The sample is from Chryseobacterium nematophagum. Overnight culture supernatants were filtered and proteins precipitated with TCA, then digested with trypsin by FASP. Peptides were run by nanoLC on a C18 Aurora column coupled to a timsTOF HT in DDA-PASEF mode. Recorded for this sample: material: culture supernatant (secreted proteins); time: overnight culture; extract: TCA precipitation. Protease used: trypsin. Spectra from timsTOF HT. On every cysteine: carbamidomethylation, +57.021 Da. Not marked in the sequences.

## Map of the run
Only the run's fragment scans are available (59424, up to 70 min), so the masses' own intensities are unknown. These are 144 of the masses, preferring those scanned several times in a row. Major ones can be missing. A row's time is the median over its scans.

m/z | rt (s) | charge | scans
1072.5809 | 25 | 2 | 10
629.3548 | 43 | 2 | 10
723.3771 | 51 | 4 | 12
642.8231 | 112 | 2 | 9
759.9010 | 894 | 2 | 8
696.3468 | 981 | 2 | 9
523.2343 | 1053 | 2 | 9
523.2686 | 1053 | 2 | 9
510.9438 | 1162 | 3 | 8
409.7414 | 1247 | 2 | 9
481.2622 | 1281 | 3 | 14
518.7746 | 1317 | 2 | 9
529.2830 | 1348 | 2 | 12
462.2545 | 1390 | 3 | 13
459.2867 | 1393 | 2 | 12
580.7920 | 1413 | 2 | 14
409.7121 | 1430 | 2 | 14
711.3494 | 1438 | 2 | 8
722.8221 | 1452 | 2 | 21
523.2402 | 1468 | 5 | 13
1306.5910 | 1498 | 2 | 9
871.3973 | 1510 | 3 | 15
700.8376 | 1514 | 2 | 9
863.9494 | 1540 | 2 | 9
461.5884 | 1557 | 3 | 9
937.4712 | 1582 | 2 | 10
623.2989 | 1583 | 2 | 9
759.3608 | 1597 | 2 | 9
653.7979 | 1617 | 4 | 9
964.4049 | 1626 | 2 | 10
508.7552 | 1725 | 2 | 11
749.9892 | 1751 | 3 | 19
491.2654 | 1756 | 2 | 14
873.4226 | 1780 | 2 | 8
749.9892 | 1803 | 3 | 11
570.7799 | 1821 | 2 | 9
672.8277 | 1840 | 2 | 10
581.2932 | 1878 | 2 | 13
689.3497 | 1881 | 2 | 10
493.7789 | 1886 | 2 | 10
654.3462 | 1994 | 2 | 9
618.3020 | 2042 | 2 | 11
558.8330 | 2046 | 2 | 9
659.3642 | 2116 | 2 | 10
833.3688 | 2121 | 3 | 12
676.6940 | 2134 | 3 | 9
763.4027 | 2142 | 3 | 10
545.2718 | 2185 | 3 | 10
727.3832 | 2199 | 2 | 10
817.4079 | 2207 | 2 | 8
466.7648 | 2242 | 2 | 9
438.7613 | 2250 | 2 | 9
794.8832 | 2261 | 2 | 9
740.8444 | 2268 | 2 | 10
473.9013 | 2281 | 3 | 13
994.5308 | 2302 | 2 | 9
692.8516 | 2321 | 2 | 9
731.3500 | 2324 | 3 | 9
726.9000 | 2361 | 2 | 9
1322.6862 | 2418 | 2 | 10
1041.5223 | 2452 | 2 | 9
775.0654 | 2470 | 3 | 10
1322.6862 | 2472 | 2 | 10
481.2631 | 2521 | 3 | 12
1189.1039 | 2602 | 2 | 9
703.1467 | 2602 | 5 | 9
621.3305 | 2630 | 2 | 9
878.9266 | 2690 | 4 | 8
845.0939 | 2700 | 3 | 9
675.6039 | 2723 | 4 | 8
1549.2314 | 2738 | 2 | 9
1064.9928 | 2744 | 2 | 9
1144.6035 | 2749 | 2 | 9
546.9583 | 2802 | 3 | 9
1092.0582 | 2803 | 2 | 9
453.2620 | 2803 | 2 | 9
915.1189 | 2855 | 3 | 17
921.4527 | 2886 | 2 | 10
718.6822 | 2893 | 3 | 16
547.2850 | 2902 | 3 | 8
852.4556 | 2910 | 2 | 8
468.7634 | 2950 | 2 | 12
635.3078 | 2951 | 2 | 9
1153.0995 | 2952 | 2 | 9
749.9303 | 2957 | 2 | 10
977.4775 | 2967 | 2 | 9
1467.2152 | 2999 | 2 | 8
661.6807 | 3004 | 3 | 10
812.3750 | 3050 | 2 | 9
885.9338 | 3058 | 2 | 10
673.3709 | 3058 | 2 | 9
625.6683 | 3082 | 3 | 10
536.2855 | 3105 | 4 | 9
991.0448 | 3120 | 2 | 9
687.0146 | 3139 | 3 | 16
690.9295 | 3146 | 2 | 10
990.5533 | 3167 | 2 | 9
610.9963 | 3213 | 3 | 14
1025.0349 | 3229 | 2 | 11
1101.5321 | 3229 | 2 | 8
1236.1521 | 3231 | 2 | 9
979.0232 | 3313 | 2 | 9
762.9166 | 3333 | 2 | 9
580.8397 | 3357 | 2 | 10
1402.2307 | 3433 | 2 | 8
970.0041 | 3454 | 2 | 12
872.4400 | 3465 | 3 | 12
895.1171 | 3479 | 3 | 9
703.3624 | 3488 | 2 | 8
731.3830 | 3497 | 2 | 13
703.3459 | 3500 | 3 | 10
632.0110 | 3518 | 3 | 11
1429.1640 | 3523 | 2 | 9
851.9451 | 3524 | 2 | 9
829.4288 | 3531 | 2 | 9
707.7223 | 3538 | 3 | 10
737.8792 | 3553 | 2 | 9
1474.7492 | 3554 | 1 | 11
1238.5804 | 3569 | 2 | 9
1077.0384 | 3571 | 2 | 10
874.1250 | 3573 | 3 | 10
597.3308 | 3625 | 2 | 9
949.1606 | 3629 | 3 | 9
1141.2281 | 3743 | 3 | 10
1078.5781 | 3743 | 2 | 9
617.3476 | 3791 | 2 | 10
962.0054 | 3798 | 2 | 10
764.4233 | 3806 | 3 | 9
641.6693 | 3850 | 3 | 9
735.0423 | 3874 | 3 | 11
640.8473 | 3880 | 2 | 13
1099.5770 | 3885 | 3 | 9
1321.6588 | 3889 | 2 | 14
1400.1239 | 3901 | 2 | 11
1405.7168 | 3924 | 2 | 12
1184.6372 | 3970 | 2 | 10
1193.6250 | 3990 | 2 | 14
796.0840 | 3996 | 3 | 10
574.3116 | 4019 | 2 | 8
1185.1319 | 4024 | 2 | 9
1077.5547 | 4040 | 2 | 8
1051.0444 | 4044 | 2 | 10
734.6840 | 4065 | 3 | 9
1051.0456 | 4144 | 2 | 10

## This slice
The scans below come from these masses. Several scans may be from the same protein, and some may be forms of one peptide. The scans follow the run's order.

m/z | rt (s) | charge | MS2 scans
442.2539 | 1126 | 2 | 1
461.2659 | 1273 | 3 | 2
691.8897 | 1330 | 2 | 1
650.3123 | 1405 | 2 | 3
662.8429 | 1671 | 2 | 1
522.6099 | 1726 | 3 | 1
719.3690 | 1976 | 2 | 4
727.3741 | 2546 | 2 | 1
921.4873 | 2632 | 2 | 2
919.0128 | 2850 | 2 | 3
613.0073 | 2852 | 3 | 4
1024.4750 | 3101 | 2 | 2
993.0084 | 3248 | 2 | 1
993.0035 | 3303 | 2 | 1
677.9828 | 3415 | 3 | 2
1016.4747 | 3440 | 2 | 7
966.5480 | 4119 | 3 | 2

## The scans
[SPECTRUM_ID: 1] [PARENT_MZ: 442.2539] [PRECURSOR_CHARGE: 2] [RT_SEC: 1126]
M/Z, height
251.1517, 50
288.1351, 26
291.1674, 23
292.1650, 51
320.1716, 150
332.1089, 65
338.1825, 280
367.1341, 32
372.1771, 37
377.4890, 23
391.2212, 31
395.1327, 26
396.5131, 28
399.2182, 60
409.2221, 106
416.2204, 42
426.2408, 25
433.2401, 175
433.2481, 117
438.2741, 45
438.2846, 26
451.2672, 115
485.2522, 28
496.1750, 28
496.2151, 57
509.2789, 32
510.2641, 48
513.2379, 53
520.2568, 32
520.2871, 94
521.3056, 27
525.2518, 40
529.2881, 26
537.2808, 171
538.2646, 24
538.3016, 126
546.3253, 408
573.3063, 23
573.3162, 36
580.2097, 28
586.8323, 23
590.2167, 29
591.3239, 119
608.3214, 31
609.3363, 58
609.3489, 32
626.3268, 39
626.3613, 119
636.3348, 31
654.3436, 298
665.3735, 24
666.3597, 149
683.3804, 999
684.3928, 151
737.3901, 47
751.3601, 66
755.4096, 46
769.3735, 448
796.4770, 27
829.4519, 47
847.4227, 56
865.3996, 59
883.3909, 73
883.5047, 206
Top candidate: SIHISAQK
Conf.: confident
Protein: Uridine phosphorylase (deoD, A0A3M7LCE0)
Annotation: 251.1517 = internal IH; 320.1716 = b3-H2O; 338.1825 = b3; 409.2221 = internal HISA; 416.2204 = y4-NH3; 433.2401 = y4; 433.2481 = parent-H2O²⁺; 451.2672 = b4; 520.2871 = b5-H2O; 538.3016 = b5; 546.3253 = y5; 591.3239 = b6-H2O; 609.3363 = b6; 665.3735 = y6-H2O; 666.3597 = y6-NH3; 683.3804 = y6; 737.3901 = b7; 796.4770 = y7; 883.5047 = parent

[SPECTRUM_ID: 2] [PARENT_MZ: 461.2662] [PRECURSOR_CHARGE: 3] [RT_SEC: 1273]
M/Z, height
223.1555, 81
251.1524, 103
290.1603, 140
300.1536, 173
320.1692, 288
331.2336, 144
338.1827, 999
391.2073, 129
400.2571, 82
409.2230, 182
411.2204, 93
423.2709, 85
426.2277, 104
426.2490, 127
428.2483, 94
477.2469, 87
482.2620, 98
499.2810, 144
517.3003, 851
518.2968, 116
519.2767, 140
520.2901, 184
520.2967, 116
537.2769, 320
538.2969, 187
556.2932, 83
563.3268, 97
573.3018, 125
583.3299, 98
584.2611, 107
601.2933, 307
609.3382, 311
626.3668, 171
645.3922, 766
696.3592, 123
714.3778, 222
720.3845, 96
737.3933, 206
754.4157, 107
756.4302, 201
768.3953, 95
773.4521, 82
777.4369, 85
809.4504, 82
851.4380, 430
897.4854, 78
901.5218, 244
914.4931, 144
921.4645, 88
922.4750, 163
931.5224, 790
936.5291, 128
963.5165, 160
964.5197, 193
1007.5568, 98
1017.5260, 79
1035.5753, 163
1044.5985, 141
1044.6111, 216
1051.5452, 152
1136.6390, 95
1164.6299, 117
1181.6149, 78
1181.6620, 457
Against scan 1, the neutral mass is about 498.28 Da heavier. Shared peaks include scan 1's b3, b5, b6 and b7. Shifted by that mass: that scan's y4 to 931.5224 (y9 here), y5 to 1044.5985 (y10 here), y6 to 1181.6620 (y11 here).
Top candidate: SIHISAQKGEIAK
Conf.: confident
Protein: Uridine phosphorylase (deoD, A0A3M7LCE0)
Annotation: 223.1555 = internal IH-CO; 251.1524 = internal IH; 300.1536 = internal GEI; 320.1692 = b3-H2O; 331.2336 = y3; 338.1827 = b3; 428.2483 = internal KGEI; 499.2810 = y5-H2O; 517.3003 = y5; 520.2901 = b5-H2O; 538.2969 = b5; 609.3382 = b6; 645.3922 = y6; 737.3933 = b7; 756.4302 = y7-NH3; 773.4521 = y7; 914.4931 = y9-NH3; 931.5224 = y9; 1044.5985 = y10; 1051.5452 = b10; 1136.6390 = a11; 1164.6299 = b11; 1181.6620 = y11

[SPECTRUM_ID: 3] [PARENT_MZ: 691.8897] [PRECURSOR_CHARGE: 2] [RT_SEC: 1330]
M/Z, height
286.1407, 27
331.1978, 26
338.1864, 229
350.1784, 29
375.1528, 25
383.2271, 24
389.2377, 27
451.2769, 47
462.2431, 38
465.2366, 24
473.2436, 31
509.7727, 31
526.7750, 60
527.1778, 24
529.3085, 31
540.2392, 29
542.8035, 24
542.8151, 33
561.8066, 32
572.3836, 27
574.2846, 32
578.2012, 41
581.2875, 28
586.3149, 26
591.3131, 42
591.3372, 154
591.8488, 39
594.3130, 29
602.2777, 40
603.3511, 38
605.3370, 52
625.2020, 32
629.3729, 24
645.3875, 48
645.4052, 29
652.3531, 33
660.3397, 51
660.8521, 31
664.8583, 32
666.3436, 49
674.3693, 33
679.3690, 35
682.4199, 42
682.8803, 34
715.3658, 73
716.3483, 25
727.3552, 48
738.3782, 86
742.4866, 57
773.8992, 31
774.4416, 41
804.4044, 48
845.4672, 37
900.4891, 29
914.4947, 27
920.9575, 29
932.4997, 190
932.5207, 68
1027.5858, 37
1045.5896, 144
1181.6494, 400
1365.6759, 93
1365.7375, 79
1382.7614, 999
Against scan 2, this peptide measures about 0.99 Da heavier. Shared peaks include that scan's b3 and y6. Moved by the same mass: that scan's b7 to 738.3782, y7 to 774.4416, y9 to 932.4997, y10 to 1045.5896.
Top candidate: SIHISAQ(deam)KGEIAK
Conf.: confident
Protein: Uridine phosphorylase (deoD, A0A3M7LCE0)
Annotation: 338.1864 = b3; 462.2431 = b9²⁺; 526.7750 = b10²⁺; 591.3131 = b6-H2O; 645.3875 = y6; 682.8803 = parent-H2O²⁺; 738.3782 = b7; 774.4416 = y7; 845.4672 = y8; 914.4947 = y9-H2O; 932.4997 = y9; 1027.5858 = y10-H2O; 1045.5896 = y10; 1382.7614 = parent

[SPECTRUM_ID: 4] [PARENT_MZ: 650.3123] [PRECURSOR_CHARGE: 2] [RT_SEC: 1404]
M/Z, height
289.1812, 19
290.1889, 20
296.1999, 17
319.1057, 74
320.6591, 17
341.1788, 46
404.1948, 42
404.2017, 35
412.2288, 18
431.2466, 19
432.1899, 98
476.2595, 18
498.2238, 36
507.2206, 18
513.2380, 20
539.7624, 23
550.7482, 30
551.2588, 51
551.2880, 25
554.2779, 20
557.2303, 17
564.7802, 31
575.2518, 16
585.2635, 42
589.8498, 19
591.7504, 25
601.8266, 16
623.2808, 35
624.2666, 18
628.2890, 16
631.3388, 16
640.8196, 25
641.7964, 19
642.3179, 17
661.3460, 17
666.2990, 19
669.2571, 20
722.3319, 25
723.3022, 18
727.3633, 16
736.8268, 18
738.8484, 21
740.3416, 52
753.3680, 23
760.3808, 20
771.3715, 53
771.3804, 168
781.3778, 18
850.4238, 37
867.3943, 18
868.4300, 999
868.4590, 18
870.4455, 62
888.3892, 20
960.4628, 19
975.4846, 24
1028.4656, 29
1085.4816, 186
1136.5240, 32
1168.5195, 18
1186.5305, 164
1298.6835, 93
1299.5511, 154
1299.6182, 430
Top candidate: IGTCGAYTTDLK
Conf.: probable
Protein: Uridine phosphorylase (deoD, A0A3M7LCE0)
Annotation: 319.1057 = internal GTC; 404.1948 = a4; 432.1899 = b4; 476.2595 = y4; 585.2635 = y11-NH3²⁺; 641.7964 = parent-NH3²⁺; 723.3022 = b7; 850.4238 = y8-H2O; 868.4300 = y8; 1028.4656 = y9; 1168.5195 = y11-H2O; 1186.5305 = y11; 1299.6182 = parent

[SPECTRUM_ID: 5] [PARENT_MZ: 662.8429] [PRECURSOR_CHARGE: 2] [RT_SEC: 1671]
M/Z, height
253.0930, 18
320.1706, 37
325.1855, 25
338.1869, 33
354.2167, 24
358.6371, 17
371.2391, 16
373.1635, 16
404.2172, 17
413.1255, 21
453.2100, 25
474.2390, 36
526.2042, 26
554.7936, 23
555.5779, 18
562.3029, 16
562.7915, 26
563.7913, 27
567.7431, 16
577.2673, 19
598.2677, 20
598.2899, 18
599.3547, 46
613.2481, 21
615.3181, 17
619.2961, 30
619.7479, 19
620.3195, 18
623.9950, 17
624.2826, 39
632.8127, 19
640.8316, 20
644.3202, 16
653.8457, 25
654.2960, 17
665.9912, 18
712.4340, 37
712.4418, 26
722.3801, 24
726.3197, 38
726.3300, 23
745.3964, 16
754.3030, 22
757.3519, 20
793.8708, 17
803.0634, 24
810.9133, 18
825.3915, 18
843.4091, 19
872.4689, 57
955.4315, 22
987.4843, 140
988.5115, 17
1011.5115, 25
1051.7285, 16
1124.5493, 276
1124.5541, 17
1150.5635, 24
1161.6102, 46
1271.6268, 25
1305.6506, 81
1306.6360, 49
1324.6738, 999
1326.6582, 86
Top candidate: SLHDCIVEPVR
Conf.: confident
Protein: Homoserine kinase (thrB, A0A3M7L8M5)
Annotation: 320.1706 = b3-H2O; 338.1869 = b3; 354.2167 = y3-NH3; 371.2391 = y3; 453.2100 = b4; 599.3547 = y5; 613.2481 = b5; 712.4340 = y6; 726.3197 = b6; 825.3915 = b7; 872.4689 = y7; 987.4843 = y8; 1124.5541 = y9; 1150.5635 = b10; 1324.6738 = parent

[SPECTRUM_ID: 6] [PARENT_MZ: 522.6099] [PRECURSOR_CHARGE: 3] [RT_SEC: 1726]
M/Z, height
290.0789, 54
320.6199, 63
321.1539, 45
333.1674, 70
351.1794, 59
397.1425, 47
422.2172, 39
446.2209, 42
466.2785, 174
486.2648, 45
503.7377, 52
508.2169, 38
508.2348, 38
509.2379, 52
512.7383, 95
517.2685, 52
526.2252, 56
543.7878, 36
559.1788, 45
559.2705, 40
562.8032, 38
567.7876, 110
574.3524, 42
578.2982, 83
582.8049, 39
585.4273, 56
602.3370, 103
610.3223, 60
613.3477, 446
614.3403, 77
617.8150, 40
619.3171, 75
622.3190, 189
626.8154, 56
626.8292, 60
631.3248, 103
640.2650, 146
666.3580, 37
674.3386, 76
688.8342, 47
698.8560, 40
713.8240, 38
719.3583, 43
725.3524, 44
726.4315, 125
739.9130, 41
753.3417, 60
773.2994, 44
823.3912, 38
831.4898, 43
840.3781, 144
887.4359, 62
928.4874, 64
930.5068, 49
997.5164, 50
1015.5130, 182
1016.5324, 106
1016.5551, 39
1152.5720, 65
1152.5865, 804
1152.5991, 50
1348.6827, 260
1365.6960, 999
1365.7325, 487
Top candidate: SINVHSSDIFYRK
Conf.: confident
Protein: Uridine phosphorylase (deoD, A0A3M7LCE0)
Annotation: 351.1794 = internal NVH; 466.2785 = y3; 567.7876 = y9-H2O²⁺; 613.3477 = y4; 617.8150 = y10-NH3²⁺; 674.3386 = y11-H2O²⁺; 725.3524 = b7; 726.4315 = y5; 840.3781 = b8; 928.4874 = y7; 997.5164 = y8-H2O; 1015.5130 = y8; 1152.5865 = y9; 1348.6827 = y11-NH3; 1365.6960 = y11

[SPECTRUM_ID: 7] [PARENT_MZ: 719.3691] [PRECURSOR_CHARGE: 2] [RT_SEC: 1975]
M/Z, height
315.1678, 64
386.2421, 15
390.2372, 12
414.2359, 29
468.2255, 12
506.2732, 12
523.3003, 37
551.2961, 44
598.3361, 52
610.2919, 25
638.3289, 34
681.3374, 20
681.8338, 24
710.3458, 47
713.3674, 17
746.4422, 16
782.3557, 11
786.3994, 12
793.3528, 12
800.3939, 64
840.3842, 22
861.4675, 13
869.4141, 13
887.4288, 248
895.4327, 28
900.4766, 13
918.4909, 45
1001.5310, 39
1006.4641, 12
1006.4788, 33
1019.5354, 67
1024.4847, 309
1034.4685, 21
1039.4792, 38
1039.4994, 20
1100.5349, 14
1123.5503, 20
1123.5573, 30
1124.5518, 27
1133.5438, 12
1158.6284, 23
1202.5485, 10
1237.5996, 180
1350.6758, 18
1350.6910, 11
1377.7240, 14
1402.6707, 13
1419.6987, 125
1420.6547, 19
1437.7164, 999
Compared with scan 6, this peptide measures about 128.08 Da lighter. The peaks in common include scan 6's b8. Shifted by that mass: scan 6's y5 to 598.3361 (y4 here), y7 to 800.3939 (y6 here), y8 to 887.4288 (y7 here), y9 to 1024.4847 (y8 here), y11 to 1237.5996 (y10 here).
Top candidate: SINVHSSDIFYR
Conf.: probable
Protein: Uridine phosphorylase (deoD, A0A3M7LCE0)
Annotation: 315.1678 = b3; 386.2421 = a4; 414.2359 = b4; 468.2255 = y3-NH3; 523.3003 = a5; 551.2961 = b5; 598.3361 = y4; 610.2919 = y10-H2O²⁺; 638.3289 = b6; 710.3458 = parent-H2O²⁺; 713.3674 = y5; 800.3939 = y6; 840.3842 = b8; 869.4141 = y7-H2O; 887.4288 = y7; 1006.4788 = y8-H2O; 1024.4847 = y8; 1100.5349 = b10; 1123.5503 = y9; 1124.5518 = y9 M+1; 1237.5996 = y10; 1350.6758 = y11; 1437.7164 = parent

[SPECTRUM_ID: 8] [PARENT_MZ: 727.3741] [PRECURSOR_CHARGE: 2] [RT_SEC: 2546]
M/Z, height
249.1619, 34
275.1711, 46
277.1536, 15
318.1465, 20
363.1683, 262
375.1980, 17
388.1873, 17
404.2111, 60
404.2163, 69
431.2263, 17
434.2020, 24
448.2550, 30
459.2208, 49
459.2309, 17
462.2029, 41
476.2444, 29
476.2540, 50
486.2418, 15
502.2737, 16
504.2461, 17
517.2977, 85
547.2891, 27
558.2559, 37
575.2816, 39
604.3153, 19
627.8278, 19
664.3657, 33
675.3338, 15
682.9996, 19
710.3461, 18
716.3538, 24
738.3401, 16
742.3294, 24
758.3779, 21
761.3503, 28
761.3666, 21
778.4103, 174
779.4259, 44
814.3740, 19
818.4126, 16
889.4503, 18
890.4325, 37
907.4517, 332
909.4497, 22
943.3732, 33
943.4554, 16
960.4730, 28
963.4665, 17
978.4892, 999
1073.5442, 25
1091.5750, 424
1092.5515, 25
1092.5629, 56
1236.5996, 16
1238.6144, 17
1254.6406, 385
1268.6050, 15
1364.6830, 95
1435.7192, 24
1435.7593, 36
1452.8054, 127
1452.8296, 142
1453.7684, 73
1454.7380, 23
Top candidate: AQYIAENFLEGAK
Conf.: confident
Protein: Uridine phosphorylase (deoD, A0A3M7LCE0)
Annotation: 249.1619 = internal YI-CO; 275.1711 = y3; 277.1536 = internal YI; 363.1683 = b3; 404.2163 = y4; 448.2550 = a4; 459.2208 = b4-NH3; 462.2029 = internal AENF; 476.2540 = b4; 504.2461 = internal ENFL; 517.2977 = y5; 547.2891 = b5; 627.8278 = y11²⁺; 664.3657 = y6; 778.4103 = y7; 889.4503 = y8-H2O; 890.4325 = y8-NH3; 907.4517 = y8; 960.4730 = y9-H2O; 978.4892 = y9; 1073.5442 = y10-H2O; 1091.5750 = y10; 1236.5996 = b11; 1254.6406 = y11; 1364.6830 = y12-H2O

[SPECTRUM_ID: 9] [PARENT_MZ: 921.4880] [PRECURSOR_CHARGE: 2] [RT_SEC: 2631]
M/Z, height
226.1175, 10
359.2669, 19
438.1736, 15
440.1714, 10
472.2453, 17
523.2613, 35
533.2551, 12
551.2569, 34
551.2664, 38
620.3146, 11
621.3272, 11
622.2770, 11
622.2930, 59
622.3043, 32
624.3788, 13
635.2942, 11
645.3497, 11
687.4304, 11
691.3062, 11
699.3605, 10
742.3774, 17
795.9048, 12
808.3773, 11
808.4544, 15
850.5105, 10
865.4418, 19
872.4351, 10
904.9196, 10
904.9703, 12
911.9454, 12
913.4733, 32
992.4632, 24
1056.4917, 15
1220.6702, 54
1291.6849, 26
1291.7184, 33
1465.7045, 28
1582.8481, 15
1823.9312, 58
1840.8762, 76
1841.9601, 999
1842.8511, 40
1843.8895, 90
Top candidate: HADNIAPCIYGGITLVK
Conf.: probable
Protein: Homoserine kinase (thrB, A0A3M7L8M5)
Annotation: 359.2669 = y3; 438.1736 = b4; 523.2613 = a5; 533.2551 = b5-H2O; 551.2569 = b5; 622.2930 = b6; 635.2942 = b12²⁺; 687.4304 = y7; 850.5105 = y8; 992.4632 = b9; 1220.6702 = y11; 1291.7184 = y12; 1465.7045 = b14-H2O; 1841.9601 = parent

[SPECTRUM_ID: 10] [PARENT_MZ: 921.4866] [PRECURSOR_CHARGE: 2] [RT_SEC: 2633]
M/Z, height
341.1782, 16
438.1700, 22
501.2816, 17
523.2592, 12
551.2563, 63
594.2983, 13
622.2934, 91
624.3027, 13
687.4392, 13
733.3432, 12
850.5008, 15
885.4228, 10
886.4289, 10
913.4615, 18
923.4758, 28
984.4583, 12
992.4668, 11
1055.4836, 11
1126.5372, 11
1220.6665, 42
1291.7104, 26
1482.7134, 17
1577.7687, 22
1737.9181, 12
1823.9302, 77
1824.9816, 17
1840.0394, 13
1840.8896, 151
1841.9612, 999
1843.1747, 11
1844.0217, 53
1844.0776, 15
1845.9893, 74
The same precursor as scan 9 and at about the same time. Recurring here: scan 9's b4, b5, b6, b9, y7, y8, y11 and y12.
Top candidate: HADNIAPCIYGGITLVK
Conf.: probable
Protein: Homoserine kinase (thrB, A0A3M7L8M5)
Annotation: 438.1700 = b4; 523.2592 = a5; 551.2563 = b5; 594.2983 = a6; 622.2934 = b6; 687.4392 = y7; 733.3432 = b14-H2O²⁺; 850.5008 = y8; 992.4668 = b9; 1220.6665 = y11; 1291.7104 = y12; 1841.9612 = parent

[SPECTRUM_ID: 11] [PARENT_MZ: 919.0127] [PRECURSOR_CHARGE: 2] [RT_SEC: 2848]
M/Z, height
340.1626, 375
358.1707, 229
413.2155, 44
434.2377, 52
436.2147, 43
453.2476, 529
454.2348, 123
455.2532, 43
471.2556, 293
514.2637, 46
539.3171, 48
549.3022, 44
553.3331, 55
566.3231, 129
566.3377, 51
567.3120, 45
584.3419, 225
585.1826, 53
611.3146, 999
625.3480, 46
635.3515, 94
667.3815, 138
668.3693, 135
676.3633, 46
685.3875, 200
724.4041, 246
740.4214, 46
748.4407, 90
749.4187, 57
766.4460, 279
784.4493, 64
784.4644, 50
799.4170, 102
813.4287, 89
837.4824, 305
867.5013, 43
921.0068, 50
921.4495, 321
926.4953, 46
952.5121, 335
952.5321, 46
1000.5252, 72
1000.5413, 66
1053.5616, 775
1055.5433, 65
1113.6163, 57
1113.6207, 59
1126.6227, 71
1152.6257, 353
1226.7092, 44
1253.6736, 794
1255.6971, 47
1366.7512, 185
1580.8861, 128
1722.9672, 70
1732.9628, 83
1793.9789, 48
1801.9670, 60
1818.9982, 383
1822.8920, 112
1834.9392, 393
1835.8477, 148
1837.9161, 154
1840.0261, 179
Top candidate: NAATILTVTDIIPTHEK
Conf.: confident
Protein: Uridine phosphorylase (deoD, A0A3M7LCE0)
Annotation: 340.1626 = b4-H2O; 358.1707 = b4; 413.2155 = y3; 453.2476 = b5-H2O; 454.2348 = b5-NH3; 471.2556 = b5; 514.2637 = y4; 566.3231 = b6-H2O; 567.3120 = b6-NH3; 584.3419 = b6; 611.3146 = y5; 667.3815 = b7-H2O; 668.3693 = b7-NH3; 685.3875 = b7; 724.4041 = y6; 740.4214 = y13²⁺; 766.4460 = b8-H2O; 784.4493 = b8; 837.4824 = y7; 867.5013 = b9-H2O; 952.5121 = y8; 1000.5252 = b10; 1053.5616 = y9; 1113.6163 = b11; 1152.6257 = y10; 1226.7092 = b12; 1253.6736 = y11; 1366.7512 = y12; 1580.8861 = y14; 1722.9672 = y16

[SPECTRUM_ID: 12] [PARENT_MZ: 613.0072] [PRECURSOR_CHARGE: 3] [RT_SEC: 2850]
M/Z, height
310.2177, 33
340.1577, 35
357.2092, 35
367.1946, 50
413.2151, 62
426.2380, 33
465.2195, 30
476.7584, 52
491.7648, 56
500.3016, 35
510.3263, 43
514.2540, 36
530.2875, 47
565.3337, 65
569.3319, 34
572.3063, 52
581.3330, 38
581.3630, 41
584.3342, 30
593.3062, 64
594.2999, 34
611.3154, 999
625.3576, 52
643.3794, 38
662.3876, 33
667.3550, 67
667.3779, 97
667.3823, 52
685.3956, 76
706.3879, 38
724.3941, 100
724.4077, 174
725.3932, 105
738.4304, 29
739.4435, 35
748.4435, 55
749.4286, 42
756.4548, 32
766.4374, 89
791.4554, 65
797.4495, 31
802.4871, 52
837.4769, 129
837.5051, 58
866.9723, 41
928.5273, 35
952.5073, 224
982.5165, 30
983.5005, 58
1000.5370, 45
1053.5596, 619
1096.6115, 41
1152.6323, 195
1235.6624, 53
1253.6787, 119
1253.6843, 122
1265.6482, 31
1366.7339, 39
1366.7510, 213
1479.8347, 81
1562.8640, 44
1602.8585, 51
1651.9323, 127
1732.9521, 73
The same neutral mass as scan 11, in a different charge state and at about the same time. Shared peaks include that scan's y5, y6, y7, y8, y9, y10, y11 and y12.
Top candidate: NAATILTVTDIIPTHEK
Conf.: confident
Protein: Uridine phosphorylase (deoD, A0A3M7LCE0)
Annotation: 340.1577 = b4-H2O; 413.2151 = y3; 476.7584 = y8²⁺; 514.2540 = y4; 584.3342 = b6; 593.3062 = y5-H2O; 594.2999 = y5-NH3; 611.3154 = y5; 667.3779 = b7-H2O; 685.3956 = b7; 706.3879 = y6-H2O; 724.3941 = y6; 766.4374 = b8-H2O; 837.4769 = y7; 952.5073 = y8; 982.5165 = b10-H2O; 983.5005 = b10-NH3; 1000.5370 = b10; 1053.5596 = y9; 1152.6323 = y10; 1235.6624 = y11-H2O; 1253.6787 = y11; 1366.7510 = y12; 1479.8347 = y13; 1562.8640 = y14-H2O; 1651.9323 = y15

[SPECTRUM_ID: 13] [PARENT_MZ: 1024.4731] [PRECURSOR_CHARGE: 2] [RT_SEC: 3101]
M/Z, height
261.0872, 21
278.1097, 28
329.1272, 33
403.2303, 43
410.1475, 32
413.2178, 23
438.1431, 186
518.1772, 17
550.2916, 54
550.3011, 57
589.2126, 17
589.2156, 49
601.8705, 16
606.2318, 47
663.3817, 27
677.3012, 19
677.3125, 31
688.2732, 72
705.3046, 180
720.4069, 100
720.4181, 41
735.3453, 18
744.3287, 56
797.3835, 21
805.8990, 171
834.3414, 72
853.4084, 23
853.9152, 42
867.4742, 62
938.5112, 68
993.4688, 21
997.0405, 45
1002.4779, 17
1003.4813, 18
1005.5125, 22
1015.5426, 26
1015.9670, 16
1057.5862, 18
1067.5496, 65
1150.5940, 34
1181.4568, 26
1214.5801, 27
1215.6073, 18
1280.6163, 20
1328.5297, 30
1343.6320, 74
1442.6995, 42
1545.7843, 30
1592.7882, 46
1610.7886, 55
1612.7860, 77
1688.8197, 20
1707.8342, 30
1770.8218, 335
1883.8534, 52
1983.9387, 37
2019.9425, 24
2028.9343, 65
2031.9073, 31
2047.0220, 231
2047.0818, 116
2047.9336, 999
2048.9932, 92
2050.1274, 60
Top candidate: YNCPAVEM(ox)EAFGLFANAK
Conf.: confident
Protein: Uridine phosphorylase (deoD, A0A3M7LCE0)
Annotation: 261.0872 = b2-NH3; 278.1097 = b2; 329.1272 = internal CPA; 403.2303 = y4; 410.1475 = a3; 438.1431 = b3; 518.1772 = b4-NH3; 550.3011 = y5; 589.2126 = b5-NH3; 606.2318 = b5; 663.3817 = y6; 677.3125 = a6; 688.2732 = b6-NH3; 705.3046 = b6; 720.4069 = y7; 797.3835 = y15-NH3²⁺; 805.8990 = y15²⁺; 834.3414 = b7; 867.4742 = y8; 938.5112 = y9; 1015.9670 = parent-NH3²⁺; 1067.5496 = y10; 1150.5940 = y11-CH4SO; 1181.4568 = b10; 1214.5801 = y11; 1328.5297 = b11; 1343.6320 = y12; 1442.6995 = y13; 1592.7882 = y15-H2O; 1610.7886 = y15; 1770.8218 = y16; 2047.9336 = parent

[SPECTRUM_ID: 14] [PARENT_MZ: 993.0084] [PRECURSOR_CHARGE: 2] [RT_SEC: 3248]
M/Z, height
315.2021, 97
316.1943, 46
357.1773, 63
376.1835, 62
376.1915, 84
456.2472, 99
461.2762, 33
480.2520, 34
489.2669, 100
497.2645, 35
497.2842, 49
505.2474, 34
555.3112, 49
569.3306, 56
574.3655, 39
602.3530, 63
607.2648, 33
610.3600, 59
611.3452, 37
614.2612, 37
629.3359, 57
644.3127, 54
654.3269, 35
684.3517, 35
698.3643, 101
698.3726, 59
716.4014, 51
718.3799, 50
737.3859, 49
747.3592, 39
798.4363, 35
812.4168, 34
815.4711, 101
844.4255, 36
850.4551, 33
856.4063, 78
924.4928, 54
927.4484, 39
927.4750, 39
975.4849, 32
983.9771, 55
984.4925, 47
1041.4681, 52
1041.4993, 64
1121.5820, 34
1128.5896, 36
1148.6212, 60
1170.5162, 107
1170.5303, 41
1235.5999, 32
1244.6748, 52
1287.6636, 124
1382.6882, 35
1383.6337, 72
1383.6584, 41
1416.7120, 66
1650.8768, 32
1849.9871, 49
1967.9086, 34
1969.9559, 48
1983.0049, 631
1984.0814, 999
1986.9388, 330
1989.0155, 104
Top candidate: LFDILNVENAASESTYAK
Conf.: confident
Protein: Uridine phosphorylase (deoD, A0A3M7LCE0)
Annotation: 376.1835 = b3; 461.2762 = a4; 489.2669 = b4; 574.3655 = a5; 602.3530 = b5; 716.4014 = b6; 798.4363 = b7-NH3; 815.4711 = b7; 856.4063 = y8; 927.4484 = y9; 927.4750 = b8-NH3; 983.9771 = parent-H2O²⁺; 984.4925 = parent-NH3²⁺; 1041.4993 = y10; 1170.5303 = y11; 1287.6636 = b12; 1383.6337 = y13; 1416.7120 = b13

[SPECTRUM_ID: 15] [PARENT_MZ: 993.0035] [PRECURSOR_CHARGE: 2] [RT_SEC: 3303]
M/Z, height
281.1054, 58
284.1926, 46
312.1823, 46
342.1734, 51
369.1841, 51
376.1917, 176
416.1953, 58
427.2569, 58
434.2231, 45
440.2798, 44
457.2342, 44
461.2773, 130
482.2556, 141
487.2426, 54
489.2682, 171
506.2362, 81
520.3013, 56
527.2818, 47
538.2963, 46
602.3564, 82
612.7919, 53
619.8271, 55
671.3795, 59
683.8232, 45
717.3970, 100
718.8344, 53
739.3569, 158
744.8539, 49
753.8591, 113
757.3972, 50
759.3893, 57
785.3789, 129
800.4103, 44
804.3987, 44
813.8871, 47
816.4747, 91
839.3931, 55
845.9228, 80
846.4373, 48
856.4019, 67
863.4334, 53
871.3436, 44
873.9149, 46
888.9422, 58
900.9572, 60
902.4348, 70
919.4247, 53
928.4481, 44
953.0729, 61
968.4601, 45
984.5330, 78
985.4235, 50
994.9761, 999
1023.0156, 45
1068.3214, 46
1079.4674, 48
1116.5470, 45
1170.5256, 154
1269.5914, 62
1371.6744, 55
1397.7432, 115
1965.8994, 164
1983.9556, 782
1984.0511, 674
The same precursor as scan 14. Recurring here: scan 14's b3, b4, b5, y8 and y11.
Top candidate: LFDILNVENAASESTYAK
Conf.: probable
Protein: Uridine phosphorylase (deoD, A0A3M7LCE0)
Annotation: 376.1917 = b3; 461.2773 = a4; 482.2556 = y4; 489.2682 = b4; 602.3564 = b5; 683.8232 = y13-NH3²⁺; 785.3789 = y7; 839.3931 = y8-NH3; 856.4019 = y8; 1170.5256 = y11; 1269.5914 = y12

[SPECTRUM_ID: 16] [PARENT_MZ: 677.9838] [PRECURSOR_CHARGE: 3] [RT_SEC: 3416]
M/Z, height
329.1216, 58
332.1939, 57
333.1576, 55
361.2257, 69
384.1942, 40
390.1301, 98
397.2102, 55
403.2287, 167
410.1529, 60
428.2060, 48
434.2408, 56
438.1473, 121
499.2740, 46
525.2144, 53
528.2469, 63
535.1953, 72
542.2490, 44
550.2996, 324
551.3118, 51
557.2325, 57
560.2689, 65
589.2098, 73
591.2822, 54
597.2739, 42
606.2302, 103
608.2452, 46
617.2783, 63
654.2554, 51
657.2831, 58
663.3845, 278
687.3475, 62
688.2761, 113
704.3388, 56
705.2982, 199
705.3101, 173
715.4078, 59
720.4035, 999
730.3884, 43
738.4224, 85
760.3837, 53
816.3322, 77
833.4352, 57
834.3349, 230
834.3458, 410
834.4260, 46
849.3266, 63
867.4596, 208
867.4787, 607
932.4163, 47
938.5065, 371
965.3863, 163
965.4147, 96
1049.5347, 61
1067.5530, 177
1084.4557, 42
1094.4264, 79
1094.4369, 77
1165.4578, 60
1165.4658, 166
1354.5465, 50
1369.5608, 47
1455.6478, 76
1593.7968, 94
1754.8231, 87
Against scan 13, the neutral mass is about 16.00 Da lighter. The peaks in common include that scan's b7, y4, y5, y6, y7, y8, y9 and y10. Moved by the same mass: that scan's b10 to 1165.4658, y16 to 1754.8231.
Top candidate: YNCPAVEMEAFGLFANAK
Conf.: confident
Protein: Uridine phosphorylase (deoD, A0A3M7LCE0)
Annotation: 332.1939 = y3; 333.1576 = internal FAN; 390.1301 = internal EME; 397.2102 = internal PAVE; 403.2287 = y4; 410.1529 = a3; 434.2408 = y8²⁺; 438.1473 = b3; 528.2469 = internal PAVEM; 535.1953 = b4; 550.2996 = y5; 589.2098 = b5-NH3; 591.2822 = y11-NH3²⁺; 606.2302 = b5; 663.3845 = y6; 688.2761 = b6-NH3; 705.2982 = b6; 720.4035 = y7; 816.3322 = b7-H2O; 834.3458 = b7; 867.4787 = y8; 938.5065 = y9; 965.3863 = b8; 1049.5347 = y10-H2O; 1067.5530 = y10; 1094.4264 = b9; 1165.4658 = b10; 1369.5608 = b12; 1754.8231 = y16

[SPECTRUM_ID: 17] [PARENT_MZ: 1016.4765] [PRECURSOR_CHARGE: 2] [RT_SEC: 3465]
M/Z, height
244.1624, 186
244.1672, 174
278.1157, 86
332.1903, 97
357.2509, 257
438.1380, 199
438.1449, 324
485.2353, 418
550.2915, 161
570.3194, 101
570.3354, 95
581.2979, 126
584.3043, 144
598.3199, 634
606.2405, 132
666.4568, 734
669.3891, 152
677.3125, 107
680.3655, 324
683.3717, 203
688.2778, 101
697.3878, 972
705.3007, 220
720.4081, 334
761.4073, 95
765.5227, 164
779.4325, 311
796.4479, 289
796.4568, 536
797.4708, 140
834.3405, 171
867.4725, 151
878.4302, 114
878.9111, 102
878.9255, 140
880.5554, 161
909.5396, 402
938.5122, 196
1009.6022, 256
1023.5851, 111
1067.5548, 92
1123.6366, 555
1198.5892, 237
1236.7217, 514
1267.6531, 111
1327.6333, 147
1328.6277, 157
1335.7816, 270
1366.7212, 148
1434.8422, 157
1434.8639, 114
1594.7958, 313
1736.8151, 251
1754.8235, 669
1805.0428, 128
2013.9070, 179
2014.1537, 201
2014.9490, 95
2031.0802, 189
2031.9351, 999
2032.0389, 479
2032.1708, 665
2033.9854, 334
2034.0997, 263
The same neutral mass as scan 16, at another charge. Shared peaks include scan 16's b7, y3, y5, y7, y8, y9, y10 and y16.
Top candidate: YNCPAVEMEAFGLFANAK
Conf.: confident
Protein: Uridine phosphorylase (deoD, A0A3M7LCE0)
Annotation: 278.1157 = b2; 332.1903 = y3; 438.1449 = b3; 550.2915 = y5; 606.2405 = b5; 677.3125 = a6; 688.2778 = b6-NH3; 705.3007 = b6; 720.4081 = y7; 834.3405 = b7; 867.4725 = y8; 938.5122 = y9; 1067.5548 = y10; 1198.5892 = y11; 1327.6333 = y12; 1328.6277 = y12 M+1; 1594.7958 = y15; 1736.8151 = y16-H2O; 1754.8235 = y16; 2031.9351 = parent
Probably co-isolated: LNQELVVLNEDVPVLIPK, charge 2, m/z 1016.59; its peaks: 244.1672 = y2; 357.2509 = y3; 485.2353 = b4; 598.3199 = b5; 666.4568 = y6; 697.3878 = b6; 765.5227 = y7; 796.4568 = b7; 880.5554 = y8; 909.5396 = b8; 1023.5851 = b9; 1123.6366 = y10; 1236.7217 = y11; 1267.6531 = b11; 1335.7816 = y12; 1366.7212 = b12; 1434.8639 = y13; 1805.0428 = y16

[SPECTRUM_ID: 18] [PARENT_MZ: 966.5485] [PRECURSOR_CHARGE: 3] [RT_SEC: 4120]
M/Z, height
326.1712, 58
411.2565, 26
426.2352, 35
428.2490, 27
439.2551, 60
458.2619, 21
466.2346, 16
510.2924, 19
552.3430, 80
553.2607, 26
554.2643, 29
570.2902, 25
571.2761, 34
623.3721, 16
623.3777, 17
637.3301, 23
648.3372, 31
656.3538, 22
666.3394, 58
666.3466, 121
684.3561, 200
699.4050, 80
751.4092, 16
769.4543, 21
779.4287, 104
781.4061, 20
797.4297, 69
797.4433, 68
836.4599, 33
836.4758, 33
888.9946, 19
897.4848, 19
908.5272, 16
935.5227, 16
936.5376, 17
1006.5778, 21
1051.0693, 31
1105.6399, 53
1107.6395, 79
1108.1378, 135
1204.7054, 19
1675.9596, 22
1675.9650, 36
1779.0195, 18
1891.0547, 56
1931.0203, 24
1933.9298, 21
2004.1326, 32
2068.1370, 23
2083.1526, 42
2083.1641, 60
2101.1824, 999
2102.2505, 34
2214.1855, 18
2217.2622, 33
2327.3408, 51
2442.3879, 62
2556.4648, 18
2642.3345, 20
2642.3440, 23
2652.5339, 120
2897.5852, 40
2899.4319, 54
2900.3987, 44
Top candidate: SSAPIDIIPLNTPNLFVVAVHPQVEVK
Conf.: confident
Protein: Homoserine kinase (thrB, A0A3M7L8M5)
Annotation: 326.1712 = internal PID; 426.2352 = internal PLNT; 439.2551 = internal PIDI; 552.3430 = internal PIDII; 553.2607 = b6-H2O; 571.2761 = b6; 637.3301 = internal PLNTPN; 666.3466 = b7-H2O; 684.3561 = b7; 699.4050 = y6; 779.4287 = b8-H2O; 797.4433 = b8; 836.4599 = y7; 888.9946 = y16²⁺; 908.5272 = y25³⁺; 935.5227 = y8; 1006.5778 = y9; 1105.6399 = y10; 1107.6395 = y20²⁺; 1108.1378 = y20²⁺ M+1; 1204.7054 = y11; 1675.9596 = y15; 1891.0547 = y17; 2004.1326 = y18; 2083.1641 = y19-H2O; 2101.1824 = y19; 2327.3408 = y21; 2442.3879 = y22; 2652.5339 = y24

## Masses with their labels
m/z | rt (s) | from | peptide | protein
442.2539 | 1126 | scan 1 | SIHISAQK | deoD
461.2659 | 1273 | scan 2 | SIHISAQKGEIAK | deoD
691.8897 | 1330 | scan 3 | SIHISAQ(deam)KGEIAK | deoD
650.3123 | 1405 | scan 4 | IGTCGAYTTDLK | deoD
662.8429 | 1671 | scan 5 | SLHDCIVEPVR | thrB
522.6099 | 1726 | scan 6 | SINVHSSDIFYRK | deoD
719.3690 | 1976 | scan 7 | SINVHSSDIFYR | deoD
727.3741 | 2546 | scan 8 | AQYIAENFLEGAK | deoD
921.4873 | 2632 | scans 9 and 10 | HADNIAPCIYGGITLVK | thrB
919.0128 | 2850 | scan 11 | NAATILTVTDIIPTHEK | deoD
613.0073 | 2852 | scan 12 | NAATILTVTDIIPTHEK | deoD
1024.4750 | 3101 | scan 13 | YNCPAVEM(ox)EAFGLFANAK | deoD
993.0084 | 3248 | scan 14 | LFDILNVENAASESTYAK | deoD
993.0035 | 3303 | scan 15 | LFDILNVENAASESTYAK | deoD
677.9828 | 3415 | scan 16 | YNCPAVEMEAFGLFANAK | deoD
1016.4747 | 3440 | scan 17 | YNCPAVEMEAFGLFANAK | deoD
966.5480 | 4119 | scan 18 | SSAPIDIIPLNTPNLFVVAVHPQVEVK | thrB

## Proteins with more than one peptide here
- Scans 1, 2, 3, 4, 6, 7, 8, 11, 12, 13, 14, 15, 16 and 17: 9 peptides of Uridine phosphorylase (deoD, A0A3M7LCE0). These scans cover residues 2-14, 25-37, 88-117, 150-162, 173-190 and 195-211 of its 236 residues.
- Scans 5, 9, 10 and 18: 3 peptides of Homoserine kinase (thrB, A0A3M7L8M5). These scans cover residues 136-179 and 221-231 of its 306 residues.